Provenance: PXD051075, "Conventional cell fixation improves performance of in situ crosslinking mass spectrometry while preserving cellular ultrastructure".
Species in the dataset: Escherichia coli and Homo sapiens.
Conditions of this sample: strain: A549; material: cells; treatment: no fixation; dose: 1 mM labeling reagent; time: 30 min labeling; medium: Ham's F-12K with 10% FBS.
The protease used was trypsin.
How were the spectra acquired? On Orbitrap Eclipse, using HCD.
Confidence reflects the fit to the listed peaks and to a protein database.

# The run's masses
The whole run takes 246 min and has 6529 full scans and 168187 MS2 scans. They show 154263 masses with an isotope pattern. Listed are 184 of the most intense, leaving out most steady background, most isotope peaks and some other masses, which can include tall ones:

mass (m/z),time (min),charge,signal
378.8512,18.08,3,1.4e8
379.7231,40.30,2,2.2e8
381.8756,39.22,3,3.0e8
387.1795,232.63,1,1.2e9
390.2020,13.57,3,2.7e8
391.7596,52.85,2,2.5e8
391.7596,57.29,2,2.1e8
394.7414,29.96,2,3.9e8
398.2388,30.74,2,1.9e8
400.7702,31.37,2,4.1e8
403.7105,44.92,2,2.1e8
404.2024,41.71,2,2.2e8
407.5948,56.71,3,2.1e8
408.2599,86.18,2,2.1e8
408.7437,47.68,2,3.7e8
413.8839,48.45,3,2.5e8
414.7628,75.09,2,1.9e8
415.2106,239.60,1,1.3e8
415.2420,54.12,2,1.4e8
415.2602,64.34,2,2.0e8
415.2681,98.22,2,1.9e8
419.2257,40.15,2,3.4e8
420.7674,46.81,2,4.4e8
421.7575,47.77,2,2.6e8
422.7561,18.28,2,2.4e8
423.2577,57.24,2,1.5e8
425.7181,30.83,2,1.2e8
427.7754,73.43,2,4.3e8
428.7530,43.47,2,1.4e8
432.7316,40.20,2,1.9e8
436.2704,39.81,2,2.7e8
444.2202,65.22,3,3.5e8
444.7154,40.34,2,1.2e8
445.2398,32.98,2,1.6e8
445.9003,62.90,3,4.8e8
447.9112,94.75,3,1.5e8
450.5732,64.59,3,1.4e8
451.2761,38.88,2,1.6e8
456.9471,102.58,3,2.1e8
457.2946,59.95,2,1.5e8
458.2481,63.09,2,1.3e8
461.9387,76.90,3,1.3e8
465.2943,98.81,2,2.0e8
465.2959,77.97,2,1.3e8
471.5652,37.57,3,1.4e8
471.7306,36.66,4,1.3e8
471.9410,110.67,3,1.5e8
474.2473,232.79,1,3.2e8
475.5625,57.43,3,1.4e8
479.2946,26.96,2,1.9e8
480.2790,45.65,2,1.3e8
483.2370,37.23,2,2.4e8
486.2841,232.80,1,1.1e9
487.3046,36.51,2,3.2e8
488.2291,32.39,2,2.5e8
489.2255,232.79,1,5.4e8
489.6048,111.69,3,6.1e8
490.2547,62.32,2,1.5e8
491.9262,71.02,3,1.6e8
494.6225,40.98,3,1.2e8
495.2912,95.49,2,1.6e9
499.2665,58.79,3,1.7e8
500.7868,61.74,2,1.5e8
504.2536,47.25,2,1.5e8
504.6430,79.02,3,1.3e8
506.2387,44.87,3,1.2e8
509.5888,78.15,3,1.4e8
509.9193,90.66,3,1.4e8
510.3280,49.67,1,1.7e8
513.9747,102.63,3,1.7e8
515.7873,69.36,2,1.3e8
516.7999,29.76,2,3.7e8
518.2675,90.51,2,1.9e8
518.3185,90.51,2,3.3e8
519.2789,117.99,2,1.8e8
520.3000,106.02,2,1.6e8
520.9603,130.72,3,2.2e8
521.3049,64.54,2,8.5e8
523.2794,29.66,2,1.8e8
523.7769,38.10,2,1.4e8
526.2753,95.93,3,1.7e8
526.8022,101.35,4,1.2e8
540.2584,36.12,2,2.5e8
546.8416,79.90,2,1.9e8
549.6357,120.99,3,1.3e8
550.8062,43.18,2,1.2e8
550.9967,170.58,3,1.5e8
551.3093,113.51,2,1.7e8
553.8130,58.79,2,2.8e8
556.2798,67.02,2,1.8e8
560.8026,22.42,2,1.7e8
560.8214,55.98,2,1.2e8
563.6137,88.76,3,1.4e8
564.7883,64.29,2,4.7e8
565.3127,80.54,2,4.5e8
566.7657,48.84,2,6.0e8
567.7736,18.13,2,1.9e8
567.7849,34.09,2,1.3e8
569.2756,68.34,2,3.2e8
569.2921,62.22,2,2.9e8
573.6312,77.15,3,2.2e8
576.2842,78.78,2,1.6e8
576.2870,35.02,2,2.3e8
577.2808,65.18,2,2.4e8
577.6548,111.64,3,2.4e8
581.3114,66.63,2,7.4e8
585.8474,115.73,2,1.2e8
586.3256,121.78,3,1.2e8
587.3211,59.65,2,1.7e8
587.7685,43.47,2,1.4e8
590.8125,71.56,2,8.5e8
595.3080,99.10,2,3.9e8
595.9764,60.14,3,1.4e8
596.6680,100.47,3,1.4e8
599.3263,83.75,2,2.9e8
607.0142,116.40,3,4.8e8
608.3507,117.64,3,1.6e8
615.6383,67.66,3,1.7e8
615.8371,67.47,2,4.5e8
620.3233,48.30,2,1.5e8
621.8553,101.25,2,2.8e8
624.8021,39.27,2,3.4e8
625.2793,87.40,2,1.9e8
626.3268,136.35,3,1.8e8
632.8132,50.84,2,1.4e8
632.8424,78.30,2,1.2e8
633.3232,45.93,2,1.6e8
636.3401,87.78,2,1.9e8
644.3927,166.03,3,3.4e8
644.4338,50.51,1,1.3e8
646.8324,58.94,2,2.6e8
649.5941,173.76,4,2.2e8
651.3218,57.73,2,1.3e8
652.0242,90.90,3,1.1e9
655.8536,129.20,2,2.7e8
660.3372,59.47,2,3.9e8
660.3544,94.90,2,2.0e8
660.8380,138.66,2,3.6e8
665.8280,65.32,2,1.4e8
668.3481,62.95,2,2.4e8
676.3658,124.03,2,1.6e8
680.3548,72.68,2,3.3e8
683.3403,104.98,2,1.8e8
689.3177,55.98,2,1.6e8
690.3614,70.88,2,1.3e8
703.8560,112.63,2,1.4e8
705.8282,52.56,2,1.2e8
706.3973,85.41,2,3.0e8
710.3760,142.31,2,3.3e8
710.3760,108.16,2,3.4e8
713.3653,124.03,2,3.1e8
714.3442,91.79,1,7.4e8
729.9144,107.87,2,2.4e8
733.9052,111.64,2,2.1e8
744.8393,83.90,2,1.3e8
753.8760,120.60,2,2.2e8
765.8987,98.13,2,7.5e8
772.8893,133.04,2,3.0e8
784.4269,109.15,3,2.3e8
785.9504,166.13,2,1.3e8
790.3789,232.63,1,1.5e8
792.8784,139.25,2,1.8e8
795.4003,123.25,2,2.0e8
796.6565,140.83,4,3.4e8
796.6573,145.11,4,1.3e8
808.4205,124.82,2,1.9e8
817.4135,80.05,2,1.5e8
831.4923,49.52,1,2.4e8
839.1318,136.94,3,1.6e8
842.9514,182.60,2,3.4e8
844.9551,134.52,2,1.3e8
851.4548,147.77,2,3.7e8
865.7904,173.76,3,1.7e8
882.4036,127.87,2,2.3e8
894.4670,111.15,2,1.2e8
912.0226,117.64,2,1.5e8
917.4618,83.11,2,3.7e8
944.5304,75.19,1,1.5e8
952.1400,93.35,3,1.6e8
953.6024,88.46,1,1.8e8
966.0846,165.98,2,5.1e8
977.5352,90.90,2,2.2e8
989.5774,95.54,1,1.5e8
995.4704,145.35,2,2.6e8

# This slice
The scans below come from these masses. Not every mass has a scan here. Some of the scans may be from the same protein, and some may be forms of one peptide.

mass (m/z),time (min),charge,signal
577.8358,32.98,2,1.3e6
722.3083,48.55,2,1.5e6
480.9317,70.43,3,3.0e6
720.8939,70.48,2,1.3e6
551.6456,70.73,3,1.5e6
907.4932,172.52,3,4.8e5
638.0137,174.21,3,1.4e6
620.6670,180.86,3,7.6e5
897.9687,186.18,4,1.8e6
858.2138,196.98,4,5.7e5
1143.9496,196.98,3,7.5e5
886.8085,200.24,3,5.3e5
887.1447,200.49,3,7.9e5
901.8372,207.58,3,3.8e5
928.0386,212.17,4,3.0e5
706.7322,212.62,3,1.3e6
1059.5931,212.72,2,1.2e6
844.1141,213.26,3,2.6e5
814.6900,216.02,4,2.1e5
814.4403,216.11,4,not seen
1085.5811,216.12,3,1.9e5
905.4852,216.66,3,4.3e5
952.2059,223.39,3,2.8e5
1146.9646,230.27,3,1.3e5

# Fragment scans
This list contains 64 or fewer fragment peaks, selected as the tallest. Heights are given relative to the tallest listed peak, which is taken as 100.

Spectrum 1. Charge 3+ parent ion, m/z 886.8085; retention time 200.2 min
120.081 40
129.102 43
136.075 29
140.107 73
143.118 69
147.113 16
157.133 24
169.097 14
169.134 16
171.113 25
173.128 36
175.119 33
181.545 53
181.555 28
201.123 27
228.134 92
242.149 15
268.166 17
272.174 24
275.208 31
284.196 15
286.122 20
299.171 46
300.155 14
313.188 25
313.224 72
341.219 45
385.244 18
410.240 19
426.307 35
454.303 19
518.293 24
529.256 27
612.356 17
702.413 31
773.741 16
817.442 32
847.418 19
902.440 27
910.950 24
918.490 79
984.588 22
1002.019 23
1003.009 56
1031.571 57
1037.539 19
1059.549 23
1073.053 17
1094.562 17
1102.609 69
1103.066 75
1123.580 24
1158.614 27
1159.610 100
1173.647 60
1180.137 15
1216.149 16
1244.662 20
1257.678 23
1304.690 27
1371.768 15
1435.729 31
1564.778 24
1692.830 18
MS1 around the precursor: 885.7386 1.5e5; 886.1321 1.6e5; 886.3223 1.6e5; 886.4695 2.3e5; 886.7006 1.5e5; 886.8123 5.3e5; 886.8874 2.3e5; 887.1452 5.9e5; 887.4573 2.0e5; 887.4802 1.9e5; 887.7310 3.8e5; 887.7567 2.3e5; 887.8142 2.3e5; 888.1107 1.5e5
Call: GLGILSLK[Propionyl]QQEMMAALTDAIQDKK
Certainty: 90%
Source protein: Stalled ribosome sensor GCN1 (GCN1, Q92616)
Ion assignments:
129.102: y1-H2O
143.118: a2
147.113: y1
171.113: b2
173.128: internal-LS-CO
201.123: internal-LS
228.134: b3
242.149: internal-IQ
275.208: y2
284.196: internal-LGI
300.155: internal-DAI
313.188: internal-K[Propionyl]Q
313.224: a4
341.219: b4
385.244: internal-SLK[Propionyl]
426.307: a5
454.303: b5
518.293: y4
612.356: b11 2+
702.413: y6
817.442: y7
902.440: y16-NH3 2+
910.950: y16 2+
918.490: y8
1003.009: y17 2+
1031.571: y9
1059.549: y18 2+
1094.562: y19-NH3 2+
1102.609: y10
1103.066: y19 2+
1159.610: y20 2+
1173.647: y11
1216.149: y21 2+
1244.662: y22 2+
1304.690: y12
1435.729: y13
1564.778: y14
1692.830: y15

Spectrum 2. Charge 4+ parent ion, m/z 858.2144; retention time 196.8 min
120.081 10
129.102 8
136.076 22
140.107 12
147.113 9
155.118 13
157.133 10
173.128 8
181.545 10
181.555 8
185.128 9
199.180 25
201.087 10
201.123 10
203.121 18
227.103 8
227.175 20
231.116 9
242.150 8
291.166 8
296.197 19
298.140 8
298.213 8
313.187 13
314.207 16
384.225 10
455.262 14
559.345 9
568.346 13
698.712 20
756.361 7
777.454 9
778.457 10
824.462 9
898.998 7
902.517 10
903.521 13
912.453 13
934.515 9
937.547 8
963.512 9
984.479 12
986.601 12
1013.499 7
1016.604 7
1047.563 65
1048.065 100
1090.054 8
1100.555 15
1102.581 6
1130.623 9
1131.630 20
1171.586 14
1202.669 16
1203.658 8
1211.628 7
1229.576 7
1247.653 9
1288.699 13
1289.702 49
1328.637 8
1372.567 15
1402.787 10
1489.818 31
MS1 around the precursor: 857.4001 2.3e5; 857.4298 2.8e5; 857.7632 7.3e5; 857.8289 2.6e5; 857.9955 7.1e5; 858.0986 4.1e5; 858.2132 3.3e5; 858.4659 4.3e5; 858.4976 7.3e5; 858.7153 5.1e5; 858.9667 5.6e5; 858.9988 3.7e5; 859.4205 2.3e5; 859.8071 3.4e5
Call: ALQAAIQQLAEAQPEATAK[Propionyl]NLLHSLQSSGIGSK
Certainty: 30%
Source protein: Stalled ribosome sensor GCN1 (GCN1, Q92616), if the peptide is right
Ion assignments:
129.102: y1-H2O
147.113: y1
157.133: a2
185.128: b2
291.166: y3
298.140: internal-PEA
313.187: b3
384.225: b4
455.262: b5
568.346: b6
698.712: y20 3+
824.462: b8
898.998: y17 2+
934.515: y18 2+
937.547: b9
963.512: y10
1047.563: y20 2+
1048.065: y20 2+ isotope
1102.581: y21-H2O 2+
1211.628: y23 2+

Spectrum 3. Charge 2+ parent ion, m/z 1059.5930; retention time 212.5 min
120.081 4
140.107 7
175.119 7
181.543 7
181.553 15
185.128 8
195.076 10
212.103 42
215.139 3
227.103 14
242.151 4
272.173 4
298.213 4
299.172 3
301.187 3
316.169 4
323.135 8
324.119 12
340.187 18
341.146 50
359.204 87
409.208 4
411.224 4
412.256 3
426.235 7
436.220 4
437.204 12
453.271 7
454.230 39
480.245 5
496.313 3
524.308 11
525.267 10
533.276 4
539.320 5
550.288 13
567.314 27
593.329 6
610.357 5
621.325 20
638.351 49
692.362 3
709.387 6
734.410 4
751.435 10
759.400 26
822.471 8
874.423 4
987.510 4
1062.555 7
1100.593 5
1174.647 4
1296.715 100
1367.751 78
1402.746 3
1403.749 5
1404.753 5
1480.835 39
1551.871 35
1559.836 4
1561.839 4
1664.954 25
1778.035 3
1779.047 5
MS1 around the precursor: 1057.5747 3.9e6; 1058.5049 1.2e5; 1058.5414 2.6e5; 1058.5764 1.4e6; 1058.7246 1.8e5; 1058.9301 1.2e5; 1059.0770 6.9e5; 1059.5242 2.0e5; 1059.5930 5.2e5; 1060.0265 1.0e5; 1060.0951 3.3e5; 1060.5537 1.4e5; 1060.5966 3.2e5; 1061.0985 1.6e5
Call: NPEILAIAPVLLDALTDPSR
Certainty: 99%
Source protein: Stalled ribosome sensor GCN1 (GCN1, Q92616)
Ion assignments:
175.119: y1
185.128: internal-LA
195.076: b2-NH3
212.103: b2
215.139: internal-LT
227.103: internal-PE
298.213: internal-ILA
323.135: b3-H2O
324.119: b3-NH3
340.187: internal-PEI
341.146: b3
359.204: y3
426.235: a4
436.220: b4-H2O
437.204: b4-NH3
453.271: internal-PEIL
454.230: b4
524.308: internal-PEILA
539.320: a5
550.288: b5-NH3
567.314: b5
610.357: a6
621.325: b6-NH3
638.351: b6
734.410: b7-NH3
751.435: b7
759.400: y7
822.471: b8
874.423: y8
987.510: y9
1100.593: y10
1296.715: y12
1367.751: y13
1480.835: y14
1551.871: y15
1664.954: y16
1778.035: y17
1779.047: y17 isotope

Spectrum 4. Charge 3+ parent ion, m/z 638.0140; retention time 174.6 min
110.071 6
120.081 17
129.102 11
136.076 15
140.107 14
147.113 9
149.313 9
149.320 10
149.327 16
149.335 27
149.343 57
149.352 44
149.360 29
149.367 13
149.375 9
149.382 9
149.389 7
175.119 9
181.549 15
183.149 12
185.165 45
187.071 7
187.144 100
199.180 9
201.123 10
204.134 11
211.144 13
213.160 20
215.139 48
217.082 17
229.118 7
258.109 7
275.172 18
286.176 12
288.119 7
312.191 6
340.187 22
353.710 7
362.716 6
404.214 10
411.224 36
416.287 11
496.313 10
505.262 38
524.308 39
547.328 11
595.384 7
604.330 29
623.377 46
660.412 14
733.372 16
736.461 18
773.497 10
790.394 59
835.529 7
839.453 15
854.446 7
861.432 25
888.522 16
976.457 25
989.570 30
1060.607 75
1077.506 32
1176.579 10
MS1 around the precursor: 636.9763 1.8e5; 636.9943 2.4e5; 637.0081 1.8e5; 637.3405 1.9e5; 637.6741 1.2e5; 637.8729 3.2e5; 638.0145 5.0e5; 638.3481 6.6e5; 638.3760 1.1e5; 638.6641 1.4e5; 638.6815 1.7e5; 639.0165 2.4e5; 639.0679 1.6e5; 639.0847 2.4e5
Call: VLPLEALVTDAGEVTEAGK
Certainty: 99%
Source protein: Stalled ribosome sensor GCN1 (GCN1, Q92616)
Ion assignments:
129.102: y1-H2O
147.113: y1
185.165: a2
204.134: y2
213.160: b2
258.109: internal-AGE
275.172: y3
288.119: internal-TDA
340.187: internal-PLE
404.214: y4
411.224: internal-PLEA
505.262: y5
524.308: internal-PLEAL
595.384: a6
604.330: y6
623.377: b6
733.372: y7
736.461: b7
790.394: y8
835.529: b8
861.432: y9
976.457: y10
1077.506: y11
1176.579: y12
Likely also present: TLATDILMGVLK/2 at m/z 637.87, with b2 215.139, b3 286.176, y4 416.287, y5 547.328, y6 660.412, y7 773.497, y8 888.522, y9 989.570, y10 1060.607

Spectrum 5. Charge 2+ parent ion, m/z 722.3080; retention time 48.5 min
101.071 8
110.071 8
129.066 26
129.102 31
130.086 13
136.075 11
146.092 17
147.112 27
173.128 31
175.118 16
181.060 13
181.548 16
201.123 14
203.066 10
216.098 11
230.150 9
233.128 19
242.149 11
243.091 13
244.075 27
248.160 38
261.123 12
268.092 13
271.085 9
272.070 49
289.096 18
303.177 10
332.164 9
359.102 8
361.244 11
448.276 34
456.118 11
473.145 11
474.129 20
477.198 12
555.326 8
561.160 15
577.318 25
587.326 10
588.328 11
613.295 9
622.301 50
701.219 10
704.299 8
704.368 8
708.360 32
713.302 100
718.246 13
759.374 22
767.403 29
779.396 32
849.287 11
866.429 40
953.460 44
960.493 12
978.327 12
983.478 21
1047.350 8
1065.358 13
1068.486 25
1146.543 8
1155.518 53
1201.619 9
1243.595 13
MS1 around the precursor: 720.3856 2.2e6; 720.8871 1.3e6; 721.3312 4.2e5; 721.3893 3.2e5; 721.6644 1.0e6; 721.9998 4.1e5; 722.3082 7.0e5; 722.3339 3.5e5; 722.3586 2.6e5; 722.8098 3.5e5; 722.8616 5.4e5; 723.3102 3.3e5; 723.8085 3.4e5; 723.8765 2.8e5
Call: QC[Carbamidomethyl]SDSSAMESLTK
Certainty: 99%
Source protein: Stalled ribosome sensor GCN1 (GCN1, Q92616)
Ion assignments:
101.071: a1
129.102: y1-H2O
130.086: y1-NH3
147.112: y1
173.128: internal-SL-CO
201.123: internal-SL
203.066: internal-SD
230.150: y2-H2O
248.160: y2
271.085: b2-H2O
272.070: b2-NH3
289.096: b2
359.102: b3-NH3
361.244: y3
448.276: y4
473.145: b4-H2O
474.129: b4-NH3
561.160: b5-NH3
577.318: y5
708.360: y6
713.302: precursor-H2O 2+
718.246: b7-H2O
779.396: y7
849.287: b8-H2O
866.429: y8
953.460: y9
978.327: b9-H2O
1065.358: b10-H2O
1068.486: y10
1155.518: y11

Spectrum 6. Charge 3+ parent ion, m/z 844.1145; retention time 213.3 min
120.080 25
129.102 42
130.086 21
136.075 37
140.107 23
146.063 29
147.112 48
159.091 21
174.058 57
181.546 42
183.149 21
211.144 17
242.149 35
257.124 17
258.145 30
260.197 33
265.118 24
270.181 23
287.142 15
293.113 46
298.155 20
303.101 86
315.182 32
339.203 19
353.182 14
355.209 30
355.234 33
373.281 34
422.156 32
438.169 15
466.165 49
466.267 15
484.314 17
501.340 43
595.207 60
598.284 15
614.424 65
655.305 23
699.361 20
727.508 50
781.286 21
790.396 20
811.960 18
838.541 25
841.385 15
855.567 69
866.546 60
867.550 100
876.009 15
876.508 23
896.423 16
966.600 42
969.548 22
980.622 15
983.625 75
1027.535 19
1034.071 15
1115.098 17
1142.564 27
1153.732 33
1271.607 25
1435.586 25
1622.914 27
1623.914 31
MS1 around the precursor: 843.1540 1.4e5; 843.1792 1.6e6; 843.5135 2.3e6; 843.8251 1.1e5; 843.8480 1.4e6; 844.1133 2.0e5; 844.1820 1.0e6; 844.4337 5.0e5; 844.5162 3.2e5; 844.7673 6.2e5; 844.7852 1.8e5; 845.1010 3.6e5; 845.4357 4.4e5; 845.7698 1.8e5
Call: GLGILSLK[Propionyl]QQEMMAALTDAIQDK
Certainty: 30%
Source protein: Stalled ribosome sensor GCN1 (GCN1, Q92616), if the peptide is right
Ion assignments:
129.102: y1-H2O
130.086: y1-NH3
147.112: y1
790.396: y7
838.541: b8
966.600: b9
1027.535: y10-H2O

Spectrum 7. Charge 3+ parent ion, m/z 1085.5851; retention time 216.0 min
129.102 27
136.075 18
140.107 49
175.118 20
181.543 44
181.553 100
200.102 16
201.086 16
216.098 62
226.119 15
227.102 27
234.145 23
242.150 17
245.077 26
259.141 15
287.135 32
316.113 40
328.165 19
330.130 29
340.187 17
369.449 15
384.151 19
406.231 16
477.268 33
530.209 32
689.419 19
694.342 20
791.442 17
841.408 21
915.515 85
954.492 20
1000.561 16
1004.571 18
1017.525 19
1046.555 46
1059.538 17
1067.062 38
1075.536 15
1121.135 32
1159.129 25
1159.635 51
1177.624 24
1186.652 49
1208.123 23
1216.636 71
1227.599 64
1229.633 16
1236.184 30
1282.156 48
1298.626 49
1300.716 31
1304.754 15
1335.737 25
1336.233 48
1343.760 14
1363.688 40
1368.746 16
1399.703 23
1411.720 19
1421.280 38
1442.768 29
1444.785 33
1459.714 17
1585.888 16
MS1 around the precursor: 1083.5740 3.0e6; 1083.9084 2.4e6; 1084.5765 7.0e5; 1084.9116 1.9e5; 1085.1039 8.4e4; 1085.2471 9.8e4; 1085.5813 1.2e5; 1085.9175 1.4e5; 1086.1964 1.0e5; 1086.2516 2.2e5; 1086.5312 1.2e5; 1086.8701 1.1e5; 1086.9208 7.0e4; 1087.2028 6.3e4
Call: SGAAQGLAEVMAGLGVEKLEK[Propionyl]LMPEIVATASK
Certainty: 40%
Source protein: Stalled ribosome sensor GCN1 (GCN1, Q92616), if the peptide is right
Ion assignments:
129.102: y1-H2O
200.102: internal-GAA
216.098: b3
234.145: y2
242.150: internal-GLA
259.141: a4
287.135: b4
340.187: internal-PEI
406.231: y4
477.268: y5
689.419: y7
915.515: y9
1046.555: y10
1159.635: y11
1335.737: y25 2+
1336.233: y25 2+ isotope
1343.760: y12
1585.888: y14

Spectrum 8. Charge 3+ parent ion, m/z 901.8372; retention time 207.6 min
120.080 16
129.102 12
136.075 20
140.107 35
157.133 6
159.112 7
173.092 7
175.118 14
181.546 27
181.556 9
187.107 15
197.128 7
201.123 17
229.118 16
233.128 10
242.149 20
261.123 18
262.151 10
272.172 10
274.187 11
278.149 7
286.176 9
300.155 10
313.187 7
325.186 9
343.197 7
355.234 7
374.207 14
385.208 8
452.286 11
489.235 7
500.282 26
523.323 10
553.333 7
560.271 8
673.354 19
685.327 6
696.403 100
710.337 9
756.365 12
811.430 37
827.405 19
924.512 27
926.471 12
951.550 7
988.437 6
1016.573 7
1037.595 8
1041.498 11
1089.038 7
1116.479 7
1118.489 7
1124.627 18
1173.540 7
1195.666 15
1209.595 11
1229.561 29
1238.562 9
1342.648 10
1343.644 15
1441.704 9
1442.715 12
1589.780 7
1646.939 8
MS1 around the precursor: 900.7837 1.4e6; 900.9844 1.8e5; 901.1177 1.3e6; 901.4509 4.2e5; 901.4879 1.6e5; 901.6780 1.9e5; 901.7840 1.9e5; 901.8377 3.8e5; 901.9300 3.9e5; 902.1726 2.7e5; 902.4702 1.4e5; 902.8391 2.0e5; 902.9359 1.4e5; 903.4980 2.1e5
Call: DLAPYLPSVTPGLK[Propionyl]ASLLDPVPEVR
Certainty: 90%
Source protein: Stalled ribosome sensor GCN1 (GCN1, Q92616)
Ion assignments:
136.075: Y immonium
159.112: internal-SV-CO
175.118: y1
187.107: internal-SV
197.128: internal-PV
201.123: a2
229.118: b2
233.128: internal-PY-CO
261.123: internal-PY
274.187: y2
300.155: b3
325.186: internal-K[Propionyl]AS-H2O
343.197: internal-K[Propionyl]AS
355.234: internal-GLK[Propionyl]
374.207: internal-PYL
385.208: internal-PSVT
452.286: internal-PGLK[Propionyl]
500.282: y4
523.323: internal-PGLK[Propionyl]A
560.271: b5
673.354: b6
696.403: y6
811.430: y7
924.512: y8
1037.595: y9
1124.627: y10
1195.666: y11
1646.939: y15

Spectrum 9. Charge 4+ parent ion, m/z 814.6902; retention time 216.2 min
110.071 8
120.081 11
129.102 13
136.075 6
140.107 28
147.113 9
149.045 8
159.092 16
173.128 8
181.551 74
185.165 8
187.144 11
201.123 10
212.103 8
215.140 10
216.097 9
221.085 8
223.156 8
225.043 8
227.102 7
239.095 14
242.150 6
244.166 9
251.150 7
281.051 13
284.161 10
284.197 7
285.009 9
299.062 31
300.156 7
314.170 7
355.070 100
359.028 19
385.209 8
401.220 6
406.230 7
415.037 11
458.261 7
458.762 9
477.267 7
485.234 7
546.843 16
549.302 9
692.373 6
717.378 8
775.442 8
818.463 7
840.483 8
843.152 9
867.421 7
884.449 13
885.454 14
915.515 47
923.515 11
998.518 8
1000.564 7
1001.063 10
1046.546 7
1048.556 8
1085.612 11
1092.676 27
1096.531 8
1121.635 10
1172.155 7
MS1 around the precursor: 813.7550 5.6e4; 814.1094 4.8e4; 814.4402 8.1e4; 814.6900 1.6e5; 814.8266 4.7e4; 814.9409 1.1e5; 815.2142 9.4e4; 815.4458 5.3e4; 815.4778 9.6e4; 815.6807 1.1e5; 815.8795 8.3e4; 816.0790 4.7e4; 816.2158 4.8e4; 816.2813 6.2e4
Call: SGAAQGLAEVMAGLGVEKLEK[Propionyl]LMPEIVATASK selected as M+1
Certainty: 35%
Other contenders: SGAAQGLAEVMAGLGVEK[Propionyl]LEKLMPEIVATASK selected as M+1 (confidence 5%)
Source protein: Stalled ribosome sensor GCN1 (GCN1, Q92616), if the peptide is right
Ion assignments under the best match:
129.102: y1-H2O
147.113: y1
216.097: b3
401.220: y8-NH3 2+
406.230: y4
458.261: y9 2+
458.762: y9 2+ isotope
477.267: y5
818.463: y8
867.421: b10-NH3
884.449: b10
885.454: b10 isotope
915.515: y9
1046.546: y10
1048.556: b21 2+

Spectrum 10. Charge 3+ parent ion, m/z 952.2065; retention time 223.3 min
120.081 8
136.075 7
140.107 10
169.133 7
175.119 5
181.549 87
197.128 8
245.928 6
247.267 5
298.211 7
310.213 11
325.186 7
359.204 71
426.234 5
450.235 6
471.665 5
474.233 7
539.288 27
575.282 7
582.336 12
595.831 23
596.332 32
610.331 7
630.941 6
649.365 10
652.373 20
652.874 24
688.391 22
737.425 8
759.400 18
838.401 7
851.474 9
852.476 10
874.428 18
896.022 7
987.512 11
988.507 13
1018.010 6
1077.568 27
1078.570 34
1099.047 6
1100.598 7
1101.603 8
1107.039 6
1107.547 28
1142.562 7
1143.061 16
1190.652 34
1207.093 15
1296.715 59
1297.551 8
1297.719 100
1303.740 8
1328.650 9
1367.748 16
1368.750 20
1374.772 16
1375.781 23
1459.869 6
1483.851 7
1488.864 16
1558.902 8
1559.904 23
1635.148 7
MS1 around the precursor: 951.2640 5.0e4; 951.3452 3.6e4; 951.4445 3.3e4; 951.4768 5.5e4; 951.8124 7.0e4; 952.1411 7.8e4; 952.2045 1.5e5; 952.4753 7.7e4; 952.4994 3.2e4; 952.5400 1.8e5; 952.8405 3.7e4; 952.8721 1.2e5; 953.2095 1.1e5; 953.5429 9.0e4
Relative to scan 3, this peptide measures about 736.43 Da heavier. Recurring here: that scan's y1, y3, y7, y8, y9, y10, y12 and y13. Shifted by that mass: that scan's b3 to 1077.568 (b10 here), b4 to 1190.652 (b11 here), b5 to 1303.740 (b12 here), b6 to 1374.772 (b13 here), b8 to 1558.902 (b15 here).
Call: [Gln->pyro-Glu]-QIGSVIRNPEILAIAPVLLDALTDPSR
Certainty: 99%
Source protein: Stalled ribosome sensor GCN1 (GCN1, Q92616)
Ion assignments:
175.119: y1
197.128: a2
298.211: internal-ILA
310.213: internal-PVL
359.204: y3
450.235: b5-H2O
474.233: y4
539.288: b10 2+
575.282: y5
595.831: b11 2+
596.332: b11 2+ isotope
652.373: b12 2+
652.874: b12 2+ isotope
737.425: b7
759.400: y7
851.474: b8
874.428: y8
987.512: y9
988.507: y9 isotope
1077.568: b10
1078.570: b10 isotope
1100.598: y10
1101.603: y10 isotope
1190.652: b11
1296.715: y12
1303.740: b12
1367.748: y13
1368.750: y13 isotope
1374.772: b13
1375.781: b13 isotope
1558.902: b15

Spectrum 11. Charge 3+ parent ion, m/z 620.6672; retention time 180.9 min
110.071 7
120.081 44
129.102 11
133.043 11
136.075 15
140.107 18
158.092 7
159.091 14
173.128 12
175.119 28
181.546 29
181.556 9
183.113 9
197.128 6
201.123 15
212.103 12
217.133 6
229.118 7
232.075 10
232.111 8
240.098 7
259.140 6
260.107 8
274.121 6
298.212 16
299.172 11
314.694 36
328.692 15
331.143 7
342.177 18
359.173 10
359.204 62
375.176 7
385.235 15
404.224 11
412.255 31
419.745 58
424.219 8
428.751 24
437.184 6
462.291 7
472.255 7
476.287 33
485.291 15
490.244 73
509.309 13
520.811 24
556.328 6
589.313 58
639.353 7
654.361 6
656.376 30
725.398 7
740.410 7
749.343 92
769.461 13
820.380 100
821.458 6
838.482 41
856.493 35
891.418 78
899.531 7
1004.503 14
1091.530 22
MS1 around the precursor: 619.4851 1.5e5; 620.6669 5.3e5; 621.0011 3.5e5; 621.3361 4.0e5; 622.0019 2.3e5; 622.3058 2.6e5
Call: IK[Propionyl]NPFLSLAAC[Carbamidomethyl]VMPSR
Certainty: 45%
Source protein: Stalled ribosome sensor GCN1 (GCN1, Q92616), if the peptide is right
Ion assignments:
120.081: F immonium
133.043: C(cam) immonium
158.092: y1-NH3
173.128: internal-LS-CO
175.119: y1
183.113: internal-LS-H2O
201.123: internal-LS
212.103: internal-NP
232.075: internal-AC[Carbamidomethyl]
232.111: internal-C[Carbamidomethyl]V-CO
260.107: internal-C[Carbamidomethyl]V
298.212: b2
299.172: internal-K[Propionyl]N
328.692: b5 2+
331.143: internal-AC[Carbamidomethyl]V
342.177: y3-NH3
359.173: internal-NPF
359.204: y3
375.176: y6 2+
385.235: b6 2+
412.255: b3
419.745: b7-H2O 2+
428.751: b7 2+
472.255: internal-NPFL
476.287: b8-H2O 2+
485.291: b8 2+
490.244: y4
509.309: b4
520.811: b9 2+
556.328: b10 2+
589.313: y5
639.353: b5-NH3
656.376: b5
749.343: y6
769.461: b6
820.380: y7
838.482: b7-H2O
856.493: b7
891.418: y8
1004.503: y9
1091.530: y10

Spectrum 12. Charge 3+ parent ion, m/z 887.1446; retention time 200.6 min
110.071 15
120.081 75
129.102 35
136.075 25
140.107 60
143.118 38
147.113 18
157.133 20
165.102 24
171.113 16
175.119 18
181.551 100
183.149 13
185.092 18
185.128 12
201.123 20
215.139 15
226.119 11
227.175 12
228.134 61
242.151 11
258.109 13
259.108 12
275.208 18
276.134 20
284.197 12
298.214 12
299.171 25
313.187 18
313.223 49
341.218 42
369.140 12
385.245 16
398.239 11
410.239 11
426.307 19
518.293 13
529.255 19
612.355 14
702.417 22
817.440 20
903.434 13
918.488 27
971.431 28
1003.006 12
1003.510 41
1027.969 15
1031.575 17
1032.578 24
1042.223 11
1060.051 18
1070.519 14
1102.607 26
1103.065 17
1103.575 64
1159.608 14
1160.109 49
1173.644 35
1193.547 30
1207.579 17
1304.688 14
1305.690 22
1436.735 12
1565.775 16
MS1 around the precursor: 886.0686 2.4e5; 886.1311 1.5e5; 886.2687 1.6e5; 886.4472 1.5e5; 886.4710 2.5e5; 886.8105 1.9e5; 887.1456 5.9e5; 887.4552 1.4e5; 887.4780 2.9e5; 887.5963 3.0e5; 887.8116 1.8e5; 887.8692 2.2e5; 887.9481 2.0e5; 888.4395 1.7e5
Against scan 1, this peptide measures about 1.01 Da heavier. Recurring here: that scan's y4, y6, y7, y8, y9, y10, y11 and y12. Moved by the same mass, divided by the ion's charge: scan 1's y17 2+ to 1003.510, y18 2+ to 1060.051, y19 2+ to 1103.575, y20 2+ to 1160.109.
Call: GLGILSLK[Carbamidomethyl]QQEMMAALTDAIQDKK
Certainty: 50%
Other contenders: GLGILSLKQQEM[Carbamidomethyl]MAALTDAIQDKK (confidence 15%); GLGILSLKQQE[Carbamidomethyl]MMAALTDAIQDKK (confidence 5%)
Source protein: Stalled ribosome sensor GCN1 (GCN1, Q92616), if the peptide is right
Ion assignments under the best match:
129.102: y1-H2O
143.118: a2
147.113: y1
171.113: b2
228.134: b3
275.208: y2
284.197: internal-LGI
313.187: internal-AIQ
313.223: a4
341.218: b4
518.293: y4
702.417: y6
817.440: y7
918.488: y8
1003.510: y17 2+
1031.575: y9
1060.051: y18 2+
1102.607: y10
1103.575: y19 2+
1160.109: y20 2+
1173.644: y11
1304.688: y12
1305.690: y12 isotope

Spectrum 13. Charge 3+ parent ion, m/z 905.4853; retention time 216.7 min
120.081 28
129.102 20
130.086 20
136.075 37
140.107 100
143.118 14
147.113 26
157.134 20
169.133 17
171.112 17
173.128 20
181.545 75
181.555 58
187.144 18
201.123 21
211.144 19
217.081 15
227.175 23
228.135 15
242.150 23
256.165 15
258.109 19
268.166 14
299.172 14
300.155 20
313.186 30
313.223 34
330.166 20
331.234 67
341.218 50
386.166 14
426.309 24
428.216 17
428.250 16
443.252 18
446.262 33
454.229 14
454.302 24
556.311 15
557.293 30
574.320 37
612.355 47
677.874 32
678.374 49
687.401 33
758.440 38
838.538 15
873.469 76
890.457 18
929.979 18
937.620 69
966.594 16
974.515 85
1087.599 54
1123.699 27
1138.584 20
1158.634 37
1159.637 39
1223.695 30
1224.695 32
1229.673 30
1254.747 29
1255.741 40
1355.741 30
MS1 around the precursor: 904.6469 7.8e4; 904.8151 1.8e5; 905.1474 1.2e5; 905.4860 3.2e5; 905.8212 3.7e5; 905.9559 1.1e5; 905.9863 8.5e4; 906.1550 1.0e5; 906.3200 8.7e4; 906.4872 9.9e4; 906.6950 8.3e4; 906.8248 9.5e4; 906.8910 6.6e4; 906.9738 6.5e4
Against scan 1, this peptide measures about 56.03 Da heavier. The peaks in common include scan 1's b2, b3, b4, b5, b11 2+ and y1. Shifted by that mass: scan 1's y2 to 331.234, y4 to 574.320, y6 to 758.440, y7 to 873.469, y8 to 974.515.
Call: GLGILSLK[Propionyl]QQEMMAALTDAIQDK[Propionyl]K
Certainty: 90%
Source protein: Stalled ribosome sensor GCN1 (GCN1, Q92616)
Ion assignments:
129.102: y1-H2O
130.086: y1-NH3
143.118: a2
147.113: y1
171.112: b2
173.128: internal-LS-CO
201.123: internal-LS
217.081: internal-TD
227.175: internal-IL
228.135: b3
242.150: internal-IQ
256.165: internal-AAL
258.109: internal-QE
300.155: internal-DK[Propionyl]
313.186: internal-K[Propionyl]Q
313.223: y2-H2O
330.166: internal-LTD
331.234: y2
341.218: b4
386.166: internal-QQE
426.309: a5
428.216: internal-QDK[Propionyl]
428.250: y3-H2O
446.262: y3
454.302: b5
556.311: y4-H2O
557.293: y4-NH3
574.320: y4
612.355: b11 2+
677.874: b12 2+
678.374: b12 2+ isotope
687.401: y5
758.440: y6
838.538: b8
873.469: y7
966.594: b9
974.515: y8
1087.599: y9
1158.634: y10
1159.637: y10 isotope
1223.695: b11
1224.695: b11 isotope
1229.673: y11

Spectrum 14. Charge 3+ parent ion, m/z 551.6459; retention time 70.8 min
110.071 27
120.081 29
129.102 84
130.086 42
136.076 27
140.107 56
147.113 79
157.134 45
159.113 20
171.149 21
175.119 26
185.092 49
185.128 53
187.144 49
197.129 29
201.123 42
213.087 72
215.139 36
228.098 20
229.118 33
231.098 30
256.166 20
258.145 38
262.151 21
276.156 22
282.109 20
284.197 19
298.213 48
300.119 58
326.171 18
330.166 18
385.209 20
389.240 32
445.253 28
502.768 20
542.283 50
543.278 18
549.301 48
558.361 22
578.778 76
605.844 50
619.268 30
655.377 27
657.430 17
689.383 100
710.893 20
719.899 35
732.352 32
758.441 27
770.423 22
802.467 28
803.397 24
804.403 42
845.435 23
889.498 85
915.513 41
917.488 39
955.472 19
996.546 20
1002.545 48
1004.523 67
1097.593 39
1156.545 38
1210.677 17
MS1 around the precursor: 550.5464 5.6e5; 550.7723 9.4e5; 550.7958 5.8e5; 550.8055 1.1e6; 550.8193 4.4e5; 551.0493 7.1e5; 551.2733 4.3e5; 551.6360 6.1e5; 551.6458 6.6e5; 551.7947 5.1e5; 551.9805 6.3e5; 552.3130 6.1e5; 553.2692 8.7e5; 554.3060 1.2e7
Call: LTEVLTDSHVK[Propionyl]VQK
Certainty: 90%
Source protein: Stalled ribosome sensor GCN1 (GCN1, Q92616)
Ion assignments:
110.071: H immonium
129.102: y1-H2O
130.086: y1-NH3
147.113: y1
187.144: a2
197.129: b2-H2O
215.139: b2
258.145: y2-NH3
326.171: b3-H2O
330.166: internal-TEV
549.301: y9 2+
558.361: y4
605.844: y10 2+
655.377: y11 2+
657.430: y5
710.893: y12-H2O 2+
719.899: y12 2+
770.423: y13 2+
996.546: y8
1097.593: y9
1210.677: y10

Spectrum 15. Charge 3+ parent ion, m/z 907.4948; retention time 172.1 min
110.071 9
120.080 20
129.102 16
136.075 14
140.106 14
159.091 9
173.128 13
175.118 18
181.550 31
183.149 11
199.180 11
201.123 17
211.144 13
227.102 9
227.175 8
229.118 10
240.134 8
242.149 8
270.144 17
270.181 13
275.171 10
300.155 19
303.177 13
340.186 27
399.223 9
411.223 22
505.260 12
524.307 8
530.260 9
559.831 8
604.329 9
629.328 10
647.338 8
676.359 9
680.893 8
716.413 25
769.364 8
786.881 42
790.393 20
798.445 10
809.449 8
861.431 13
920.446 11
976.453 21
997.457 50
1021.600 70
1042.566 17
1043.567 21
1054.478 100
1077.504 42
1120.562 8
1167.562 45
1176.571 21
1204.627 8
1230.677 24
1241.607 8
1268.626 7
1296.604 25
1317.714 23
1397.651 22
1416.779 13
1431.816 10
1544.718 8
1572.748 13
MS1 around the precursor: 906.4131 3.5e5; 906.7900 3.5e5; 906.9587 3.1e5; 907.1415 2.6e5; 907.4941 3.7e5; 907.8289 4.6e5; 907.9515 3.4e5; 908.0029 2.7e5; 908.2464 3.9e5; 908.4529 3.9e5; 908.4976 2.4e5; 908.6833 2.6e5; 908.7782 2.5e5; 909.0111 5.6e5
Against scan 4, this peptide measures about 808.44 Da heavier. The peaks in common include scan 4's y3, y5, y6, y8, y9, y10, y11 and y12. Moved by the same mass: that scan's b2 to 1021.600 (b9 here), b6 to 1431.816 (b13 here).
Call: TVLSSHK[Propionyl]VLPLEALVTDAGEVTEAGK
Certainty: 85%
Source protein: Stalled ribosome sensor GCN1 (GCN1, Q92616)
Ion assignments:
110.071: H immonium
129.102: y1-H2O
173.128: a2
201.123: b2
275.171: y3
340.186: internal-PLE
411.223: internal-PLEA
505.260: y5
524.307: internal-PLEAL
559.831: b10 2+
604.329: y6
680.893: b12 2+
716.413: b13 2+
790.393: y8
809.449: b7
861.431: y9
976.453: y10
1021.600: b9
1077.504: y11
1176.571: y12
1431.816: b13

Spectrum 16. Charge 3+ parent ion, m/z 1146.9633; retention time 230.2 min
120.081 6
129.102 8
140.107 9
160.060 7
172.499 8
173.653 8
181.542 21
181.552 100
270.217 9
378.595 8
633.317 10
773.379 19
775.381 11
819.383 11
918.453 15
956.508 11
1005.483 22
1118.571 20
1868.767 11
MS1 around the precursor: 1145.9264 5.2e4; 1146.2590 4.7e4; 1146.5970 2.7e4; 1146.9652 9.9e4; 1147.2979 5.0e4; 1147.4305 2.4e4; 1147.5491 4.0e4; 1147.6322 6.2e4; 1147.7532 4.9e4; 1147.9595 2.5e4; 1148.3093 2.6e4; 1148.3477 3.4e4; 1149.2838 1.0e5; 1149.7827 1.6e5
Call: AASQSTQVPTITEGVAAALLLLK[Propionyl]LSVADSQAEAK selected as M+1
Certainty: 40%
Source protein: Stalled ribosome sensor GCN1 (GCN1, Q92616), if the peptide is right
Ion assignments:
129.102: y1-H2O
633.317: y6
773.379: b8
819.383: y8
918.453: y9
1005.483: y10
1118.571: y11

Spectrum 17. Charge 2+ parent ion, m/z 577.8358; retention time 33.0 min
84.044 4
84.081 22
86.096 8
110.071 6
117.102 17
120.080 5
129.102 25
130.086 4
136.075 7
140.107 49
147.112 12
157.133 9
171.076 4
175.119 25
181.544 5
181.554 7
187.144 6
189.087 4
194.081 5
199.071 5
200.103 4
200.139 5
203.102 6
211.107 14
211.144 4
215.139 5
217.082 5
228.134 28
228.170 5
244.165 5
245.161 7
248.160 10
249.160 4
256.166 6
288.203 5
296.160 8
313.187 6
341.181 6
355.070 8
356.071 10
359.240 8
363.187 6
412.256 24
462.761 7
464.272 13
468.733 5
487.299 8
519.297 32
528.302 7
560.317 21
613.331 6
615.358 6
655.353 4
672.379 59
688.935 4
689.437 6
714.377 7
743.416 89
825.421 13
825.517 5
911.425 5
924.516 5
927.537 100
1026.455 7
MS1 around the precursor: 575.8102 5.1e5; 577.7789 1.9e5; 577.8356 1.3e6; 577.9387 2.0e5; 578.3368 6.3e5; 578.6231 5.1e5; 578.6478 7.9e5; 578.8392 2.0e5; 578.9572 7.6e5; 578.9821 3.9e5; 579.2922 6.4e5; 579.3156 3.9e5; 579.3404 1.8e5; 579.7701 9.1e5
Call: VQK[Propionyl]AGQQALR
Certainty: 90%
Source protein: Stalled ribosome sensor GCN1 (GCN1, Q92616)
Ion assignments:
84.044: Q-NH3 immonium
86.096: L/I immonium
175.119: y1
200.103: internal-QA
200.139: a2
211.107: b2-NH3
228.134: b2
228.170: internal-K[Propionyl]A-CO
256.166: internal-K[Propionyl]A
288.203: y2
313.187: internal-QK[Propionyl]
359.240: y3
412.256: b3
464.272: y8 2+
487.299: y4
528.302: y9 2+
615.358: y5
655.353: y6-NH3
672.379: y6
743.416: y7
927.537: y8

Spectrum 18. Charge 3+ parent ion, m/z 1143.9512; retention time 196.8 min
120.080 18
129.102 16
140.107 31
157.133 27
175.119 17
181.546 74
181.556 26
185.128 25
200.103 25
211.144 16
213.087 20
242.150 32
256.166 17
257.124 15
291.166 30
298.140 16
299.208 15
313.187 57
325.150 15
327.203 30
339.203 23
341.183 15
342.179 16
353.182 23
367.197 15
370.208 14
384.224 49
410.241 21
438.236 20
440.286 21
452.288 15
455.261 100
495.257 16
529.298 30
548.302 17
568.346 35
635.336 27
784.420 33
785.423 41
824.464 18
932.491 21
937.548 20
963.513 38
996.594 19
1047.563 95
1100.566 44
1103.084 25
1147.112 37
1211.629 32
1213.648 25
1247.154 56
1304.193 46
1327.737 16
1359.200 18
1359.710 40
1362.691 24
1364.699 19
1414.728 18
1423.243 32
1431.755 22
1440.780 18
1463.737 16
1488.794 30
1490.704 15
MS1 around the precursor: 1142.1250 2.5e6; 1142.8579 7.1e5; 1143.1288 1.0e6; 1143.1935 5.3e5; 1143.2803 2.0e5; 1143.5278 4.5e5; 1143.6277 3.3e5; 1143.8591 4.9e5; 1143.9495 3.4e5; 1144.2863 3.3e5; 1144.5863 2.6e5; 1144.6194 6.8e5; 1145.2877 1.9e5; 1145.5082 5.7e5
Call: ALQAAIQQLAEAQPEATAK[Propionyl]NLLHSLQSSGIGSK
Certainty: 80%
Source protein: Stalled ribosome sensor GCN1 (GCN1, Q92616), if the peptide is right
Ion assignments:
129.102: y1-H2O
157.133: a2
185.128: b2
200.103: internal-QA
242.150: internal-LQ
256.166: internal-AK[Propionyl]
257.124: internal-QQ
291.166: y3
298.140: internal-PEA
313.187: b3
367.197: b4-NH3
370.208: internal-IQQ
384.224: b4
438.236: b5-NH3
455.261: b5
548.302: y6
568.346: b6
635.336: y7
824.464: b8
937.548: b9
963.513: y10
1047.563: y20 2+
1100.566: y11
1103.084: y21-NH3 2+
1147.112: y22 2+
1211.629: y23 2+
1213.648: y12
1247.154: y24 2+
1359.200: y26-NH3 2+
1359.710: y26-NH3 2+ isotope
1423.243: y27-NH3 2+
1431.755: y27 2+
1440.780: y14

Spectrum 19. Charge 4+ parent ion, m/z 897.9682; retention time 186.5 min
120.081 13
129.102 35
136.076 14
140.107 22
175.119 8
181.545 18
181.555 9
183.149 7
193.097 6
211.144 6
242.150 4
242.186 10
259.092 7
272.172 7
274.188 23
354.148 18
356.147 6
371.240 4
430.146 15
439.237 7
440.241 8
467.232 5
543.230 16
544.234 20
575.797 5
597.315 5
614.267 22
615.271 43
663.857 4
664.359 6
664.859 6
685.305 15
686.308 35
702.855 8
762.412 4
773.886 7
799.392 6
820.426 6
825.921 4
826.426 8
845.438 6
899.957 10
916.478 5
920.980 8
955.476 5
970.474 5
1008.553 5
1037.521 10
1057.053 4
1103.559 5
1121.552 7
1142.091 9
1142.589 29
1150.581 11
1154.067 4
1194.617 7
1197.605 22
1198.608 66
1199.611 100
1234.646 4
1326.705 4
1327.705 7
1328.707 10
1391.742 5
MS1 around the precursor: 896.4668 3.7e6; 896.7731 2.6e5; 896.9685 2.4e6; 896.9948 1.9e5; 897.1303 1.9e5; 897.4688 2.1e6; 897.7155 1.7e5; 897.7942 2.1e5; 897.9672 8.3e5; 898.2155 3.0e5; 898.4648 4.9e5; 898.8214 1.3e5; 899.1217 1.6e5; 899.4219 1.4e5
Call: LSQYLDSSQVK[Propionyl]PLFQFFVPDALNDRHPDVR selected as M+1
Certainty: 20%
Other contenders: LSQYLDSSQVK[Propionyl]PLFQ[Deamidated]FFVPDALNDRHPDVR (confidence 10%); LSQYLDSSQVK[Propionyl]PLFQFFVPDALN[Deamidated]DRHPDVR (confidence 5%)
Source protein: Stalled ribosome sensor GCN1 (GCN1, Q92616), if the peptide is right
Ion assignments under the best match:
120.081: F immonium
136.076: Y immonium
175.119: y1
274.188: y2
702.855: y12 2+
762.412: y6-NH3
825.921: y14 2+
826.426: y14 2+ isotope
1103.559: y9-H2O
1121.552: b10
1142.091: y19 2+
1142.589: y19 2+ isotope
1198.608: b20 2+

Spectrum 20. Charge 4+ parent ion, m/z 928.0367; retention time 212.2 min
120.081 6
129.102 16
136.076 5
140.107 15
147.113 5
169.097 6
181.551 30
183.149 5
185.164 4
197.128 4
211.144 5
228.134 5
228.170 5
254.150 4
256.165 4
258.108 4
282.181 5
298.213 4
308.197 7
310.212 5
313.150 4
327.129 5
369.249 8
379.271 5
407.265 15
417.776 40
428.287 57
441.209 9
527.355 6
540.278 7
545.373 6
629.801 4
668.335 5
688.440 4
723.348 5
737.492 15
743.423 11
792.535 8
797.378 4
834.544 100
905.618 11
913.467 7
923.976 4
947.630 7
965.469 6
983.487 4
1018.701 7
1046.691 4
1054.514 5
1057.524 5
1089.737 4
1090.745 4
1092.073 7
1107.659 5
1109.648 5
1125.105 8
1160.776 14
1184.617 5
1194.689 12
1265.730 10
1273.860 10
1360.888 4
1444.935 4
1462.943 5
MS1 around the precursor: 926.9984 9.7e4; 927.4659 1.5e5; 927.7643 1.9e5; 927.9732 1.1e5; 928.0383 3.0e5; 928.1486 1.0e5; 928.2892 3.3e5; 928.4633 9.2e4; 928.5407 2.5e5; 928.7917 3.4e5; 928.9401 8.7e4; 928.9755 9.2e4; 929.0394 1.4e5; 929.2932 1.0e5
Call: VKPIVAK[Propionyl]LIAALSTPSQQVQESVASC[Carbamidomethyl]LPPLVPAIK
Certainty: 85%
Source protein: Stalled ribosome sensor GCN1 (GCN1, Q92616)
Ion assignments:
129.102: y1-H2O
147.113: y1
169.097: internal-PA
197.128: internal-VP
211.144: b2-NH3
228.134: internal-QV
228.170: b2
256.165: internal-AK[Propionyl]
258.108: internal-QE
282.181: internal-PAI
298.213: internal-K[Propionyl]L
308.197: b3-NH3
310.212: internal-PIV
313.150: internal-PSQ
369.249: y7 2+
407.265: internal-PPLV
417.776: y8 2+
428.287: y4
441.209: internal-PSQQ
527.355: y5
540.278: internal-PSQQV
545.373: b10 2+
668.335: internal-PSQQVQ
737.492: y7
792.535: b7
834.544: y8
905.618: b8
947.630: y9
1018.701: b9
1089.737: b10
1090.745: b10 isotope
1107.659: y10
1160.776: b11
1194.689: y11
1265.730: y12
1273.860: b12
1360.888: b13

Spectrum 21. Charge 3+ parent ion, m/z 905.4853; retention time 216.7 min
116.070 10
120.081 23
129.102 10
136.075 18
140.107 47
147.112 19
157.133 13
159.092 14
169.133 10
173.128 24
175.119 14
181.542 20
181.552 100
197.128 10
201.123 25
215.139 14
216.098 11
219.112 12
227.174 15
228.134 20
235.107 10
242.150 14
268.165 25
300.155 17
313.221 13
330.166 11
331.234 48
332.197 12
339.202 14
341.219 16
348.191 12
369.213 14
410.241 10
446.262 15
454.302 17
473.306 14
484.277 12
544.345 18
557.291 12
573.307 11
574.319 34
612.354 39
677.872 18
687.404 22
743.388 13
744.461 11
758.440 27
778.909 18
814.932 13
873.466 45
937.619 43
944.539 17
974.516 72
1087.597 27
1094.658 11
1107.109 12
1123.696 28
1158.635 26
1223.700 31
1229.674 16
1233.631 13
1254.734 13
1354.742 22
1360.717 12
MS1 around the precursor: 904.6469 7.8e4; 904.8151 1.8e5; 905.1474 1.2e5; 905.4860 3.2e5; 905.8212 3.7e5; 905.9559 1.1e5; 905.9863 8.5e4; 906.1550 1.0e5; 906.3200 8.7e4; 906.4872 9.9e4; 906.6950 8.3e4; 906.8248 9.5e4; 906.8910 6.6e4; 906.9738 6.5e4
Call: GLGILSLK[Propionyl]QQEMMAALTDAIQDK[Propionyl]K
Certainty: 45%
Source protein: Stalled ribosome sensor GCN1 (GCN1, Q92616), if the peptide is right
Ion assignments:
129.102: y1-H2O
147.112: y1
173.128: internal-LS-CO
197.128: internal-LT-H2O
201.123: internal-LS
215.139: internal-LT
227.174: internal-IL
228.134: b3
242.150: internal-IQ
300.155: internal-DK[Propionyl]
313.221: y2-H2O
330.166: internal-LTD
331.234: y2
341.219: b4
446.262: y3
454.302: b5
557.291: y4-NH3
574.319: y4
612.354: b11 2+
677.872: b12 2+
687.404: y5
743.388: b13 2+
758.440: y6
778.909: b14 2+
873.466: y7
974.516: y8
1087.597: y9
1094.658: b10
1158.635: y10
1223.700: b11
1229.674: y11
1354.742: b12
1360.717: y12

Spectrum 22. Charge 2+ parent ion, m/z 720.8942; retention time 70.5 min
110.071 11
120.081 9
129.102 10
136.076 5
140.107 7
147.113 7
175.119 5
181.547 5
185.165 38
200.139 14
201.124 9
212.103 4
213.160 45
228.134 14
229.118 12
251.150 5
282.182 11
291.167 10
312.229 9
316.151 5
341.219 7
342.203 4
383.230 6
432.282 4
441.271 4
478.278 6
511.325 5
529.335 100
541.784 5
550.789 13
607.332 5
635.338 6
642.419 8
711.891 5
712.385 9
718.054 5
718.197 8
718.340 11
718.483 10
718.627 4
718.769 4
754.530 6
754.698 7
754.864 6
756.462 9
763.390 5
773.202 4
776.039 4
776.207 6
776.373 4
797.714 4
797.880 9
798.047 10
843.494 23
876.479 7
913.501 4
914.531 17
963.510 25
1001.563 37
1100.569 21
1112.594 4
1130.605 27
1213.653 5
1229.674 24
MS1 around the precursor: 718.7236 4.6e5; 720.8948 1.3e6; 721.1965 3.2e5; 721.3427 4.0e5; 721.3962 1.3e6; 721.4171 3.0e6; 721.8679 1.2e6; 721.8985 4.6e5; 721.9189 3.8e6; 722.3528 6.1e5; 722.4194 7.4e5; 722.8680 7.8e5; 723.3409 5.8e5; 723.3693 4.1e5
Call: NLLHSLQSSGIGSK
Certainty: 99%
Source protein: Stalled ribosome sensor GCN1 (GCN1, Q92616)
Ion assignments:
110.071: H immonium
129.102: y1-H2O
147.113: y1
200.139: a2
228.134: b2
291.167: y3
341.219: b3
478.278: b4
541.784: y11-H2O 2+
550.789: y11 2+
607.332: y12 2+
635.338: y7
711.891: precursor-H2O 2+
712.385: precursor-NH3 2+
763.390: y8
876.479: y9
963.510: y10
1100.569: y11
1213.653: y12

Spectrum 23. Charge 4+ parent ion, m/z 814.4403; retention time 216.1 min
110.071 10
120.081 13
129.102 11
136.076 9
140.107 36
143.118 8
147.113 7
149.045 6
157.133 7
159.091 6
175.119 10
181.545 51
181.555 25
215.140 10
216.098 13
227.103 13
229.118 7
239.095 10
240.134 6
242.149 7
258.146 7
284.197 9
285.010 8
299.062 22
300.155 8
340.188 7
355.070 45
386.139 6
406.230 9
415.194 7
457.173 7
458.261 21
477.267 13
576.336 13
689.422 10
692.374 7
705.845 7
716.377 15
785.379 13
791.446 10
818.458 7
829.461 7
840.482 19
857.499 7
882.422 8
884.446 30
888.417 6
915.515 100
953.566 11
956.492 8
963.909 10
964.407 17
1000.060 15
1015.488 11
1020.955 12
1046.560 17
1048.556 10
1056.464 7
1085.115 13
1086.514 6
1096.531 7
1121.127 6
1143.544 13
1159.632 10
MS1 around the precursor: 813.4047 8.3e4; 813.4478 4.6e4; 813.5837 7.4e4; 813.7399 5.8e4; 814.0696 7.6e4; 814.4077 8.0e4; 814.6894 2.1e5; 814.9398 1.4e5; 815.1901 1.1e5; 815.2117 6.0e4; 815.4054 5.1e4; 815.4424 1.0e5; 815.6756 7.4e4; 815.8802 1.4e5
Call: SGAAQGLAEVMAGLGVEKLEK[Propionyl]LMPEIVATASK
Certainty: 80%
Other contenders: SGAAQGLAEVMAGLGVEK[Propionyl]LEKLMPEIVATASK (confidence 10%)
Source protein: Stalled ribosome sensor GCN1 (GCN1, Q92616)
Ion assignments under the best match:
129.102: y1-H2O
147.113: y1
216.098: b3
227.103: internal-PE
229.118: internal-EV
240.134: internal-EK-H2O
242.149: internal-GLA
258.146: internal-EK
284.197: internal-IVA
300.155: internal-AEV
340.188: internal-PEI
406.230: y4
415.194: b5
458.261: y9 2+
477.267: y5
576.336: y6
689.422: y7
785.379: b9
818.458: y8
857.499: y15 2+
884.446: b10
915.515: y9
956.492: b20 2+
1000.060: y18 2+
1015.488: b11
1046.560: y10
1048.556: b21 2+
1085.115: y20 2+
1143.544: b13
1159.632: y11

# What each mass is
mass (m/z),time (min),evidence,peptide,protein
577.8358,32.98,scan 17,VQK[Propionyl]AGQQALR,GCN1
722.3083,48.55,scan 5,QC[Carbamidomethyl]SDSSAMESLTK,GCN1
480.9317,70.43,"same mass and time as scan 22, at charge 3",NLLHSLQSSGIGSK,GCN1
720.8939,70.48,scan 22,NLLHSLQSSGIGSK,GCN1
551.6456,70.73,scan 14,LTEVLTDSHVK[Propionyl]VQK,GCN1
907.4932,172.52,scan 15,TVLSSHK[Propionyl]VLPLEALVTDAGEVTEAGK,GCN1
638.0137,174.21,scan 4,VLPLEALVTDAGEVTEAGK,GCN1
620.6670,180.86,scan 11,IK[Propionyl]NPFLSLAAC[Carbamidomethyl]VMPSR (only a guess),"GCN1, if the peptide is right"
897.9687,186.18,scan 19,LSQYLDSSQVK[Propionyl]PLFQFFVPDALNDRHPDVR selected as M+1 (only a guess),"GCN1, if the peptide is right"
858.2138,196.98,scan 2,ALQAAIQQLAEAQPEATAK[Propionyl]NLLHSLQSSGIGSK (only a guess),"GCN1, if the peptide is right"
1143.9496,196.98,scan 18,ALQAAIQQLAEAQPEATAK[Propionyl]NLLHSLQSSGIGSK (uncertain),"GCN1, if the peptide is right"
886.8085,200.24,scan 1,GLGILSLK[Propionyl]QQEMMAALTDAIQDKK,GCN1
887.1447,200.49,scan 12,GLGILSLK[Carbamidomethyl]QQEMMAALTDAIQDKK (uncertain),"GCN1, if the peptide is right"
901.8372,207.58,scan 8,DLAPYLPSVTPGLK[Propionyl]ASLLDPVPEVR,GCN1
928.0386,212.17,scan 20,VKPIVAK[Propionyl]LIAALSTPSQQVQESVASC[Carbamidomethyl]LPPLVPAIK,GCN1
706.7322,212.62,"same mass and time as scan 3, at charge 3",NPEILAIAPVLLDALTDPSR,GCN1
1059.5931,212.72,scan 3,NPEILAIAPVLLDALTDPSR,GCN1
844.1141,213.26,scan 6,GLGILSLK[Propionyl]QQEMMAALTDAIQDK (only a guess),"GCN1, if the peptide is right"
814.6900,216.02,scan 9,SGAAQGLAEVMAGLGVEKLEK[Propionyl]LMPEIVATASK selected as M+1 (only a guess),"GCN1, if the peptide is right"
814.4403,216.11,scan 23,SGAAQGLAEVMAGLGVEKLEK[Propionyl]LMPEIVATASK (site uncertain),GCN1
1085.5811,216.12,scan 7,SGAAQGLAEVMAGLGVEKLEK[Propionyl]LMPEIVATASK (only a guess),"GCN1, if the peptide is right"
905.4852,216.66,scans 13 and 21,GLGILSLK[Propionyl]QQEMMAALTDAIQDK[Propionyl]K,GCN1
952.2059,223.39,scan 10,[Gln->pyro-Glu]-QIGSVIRNPEILAIAPVLLDALTDPSR,GCN1
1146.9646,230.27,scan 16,AASQSTQVPTITEGVAAALLLLK[Propionyl]LSVADSQAEAK selected as M+1 (only a guess),"GCN1, if the peptide is right"

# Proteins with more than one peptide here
- Scans 1, 3, 4, 5, 8, 10, 13, 14, 15, 17, 20, 22 and 23: 12 peptides of Stalled ribosome sensor GCN1 (GCN1, Q92616). These scans cover residues 88-101, 328-340, 610-635, 1337-1371, 1407-1430, 1543-1590, 1650-1674 and 1714-1745 of its 2671 residues. Scans 2, 6, 7, 9, 11, 12, 16, 18, 19 and 21 may belong here too.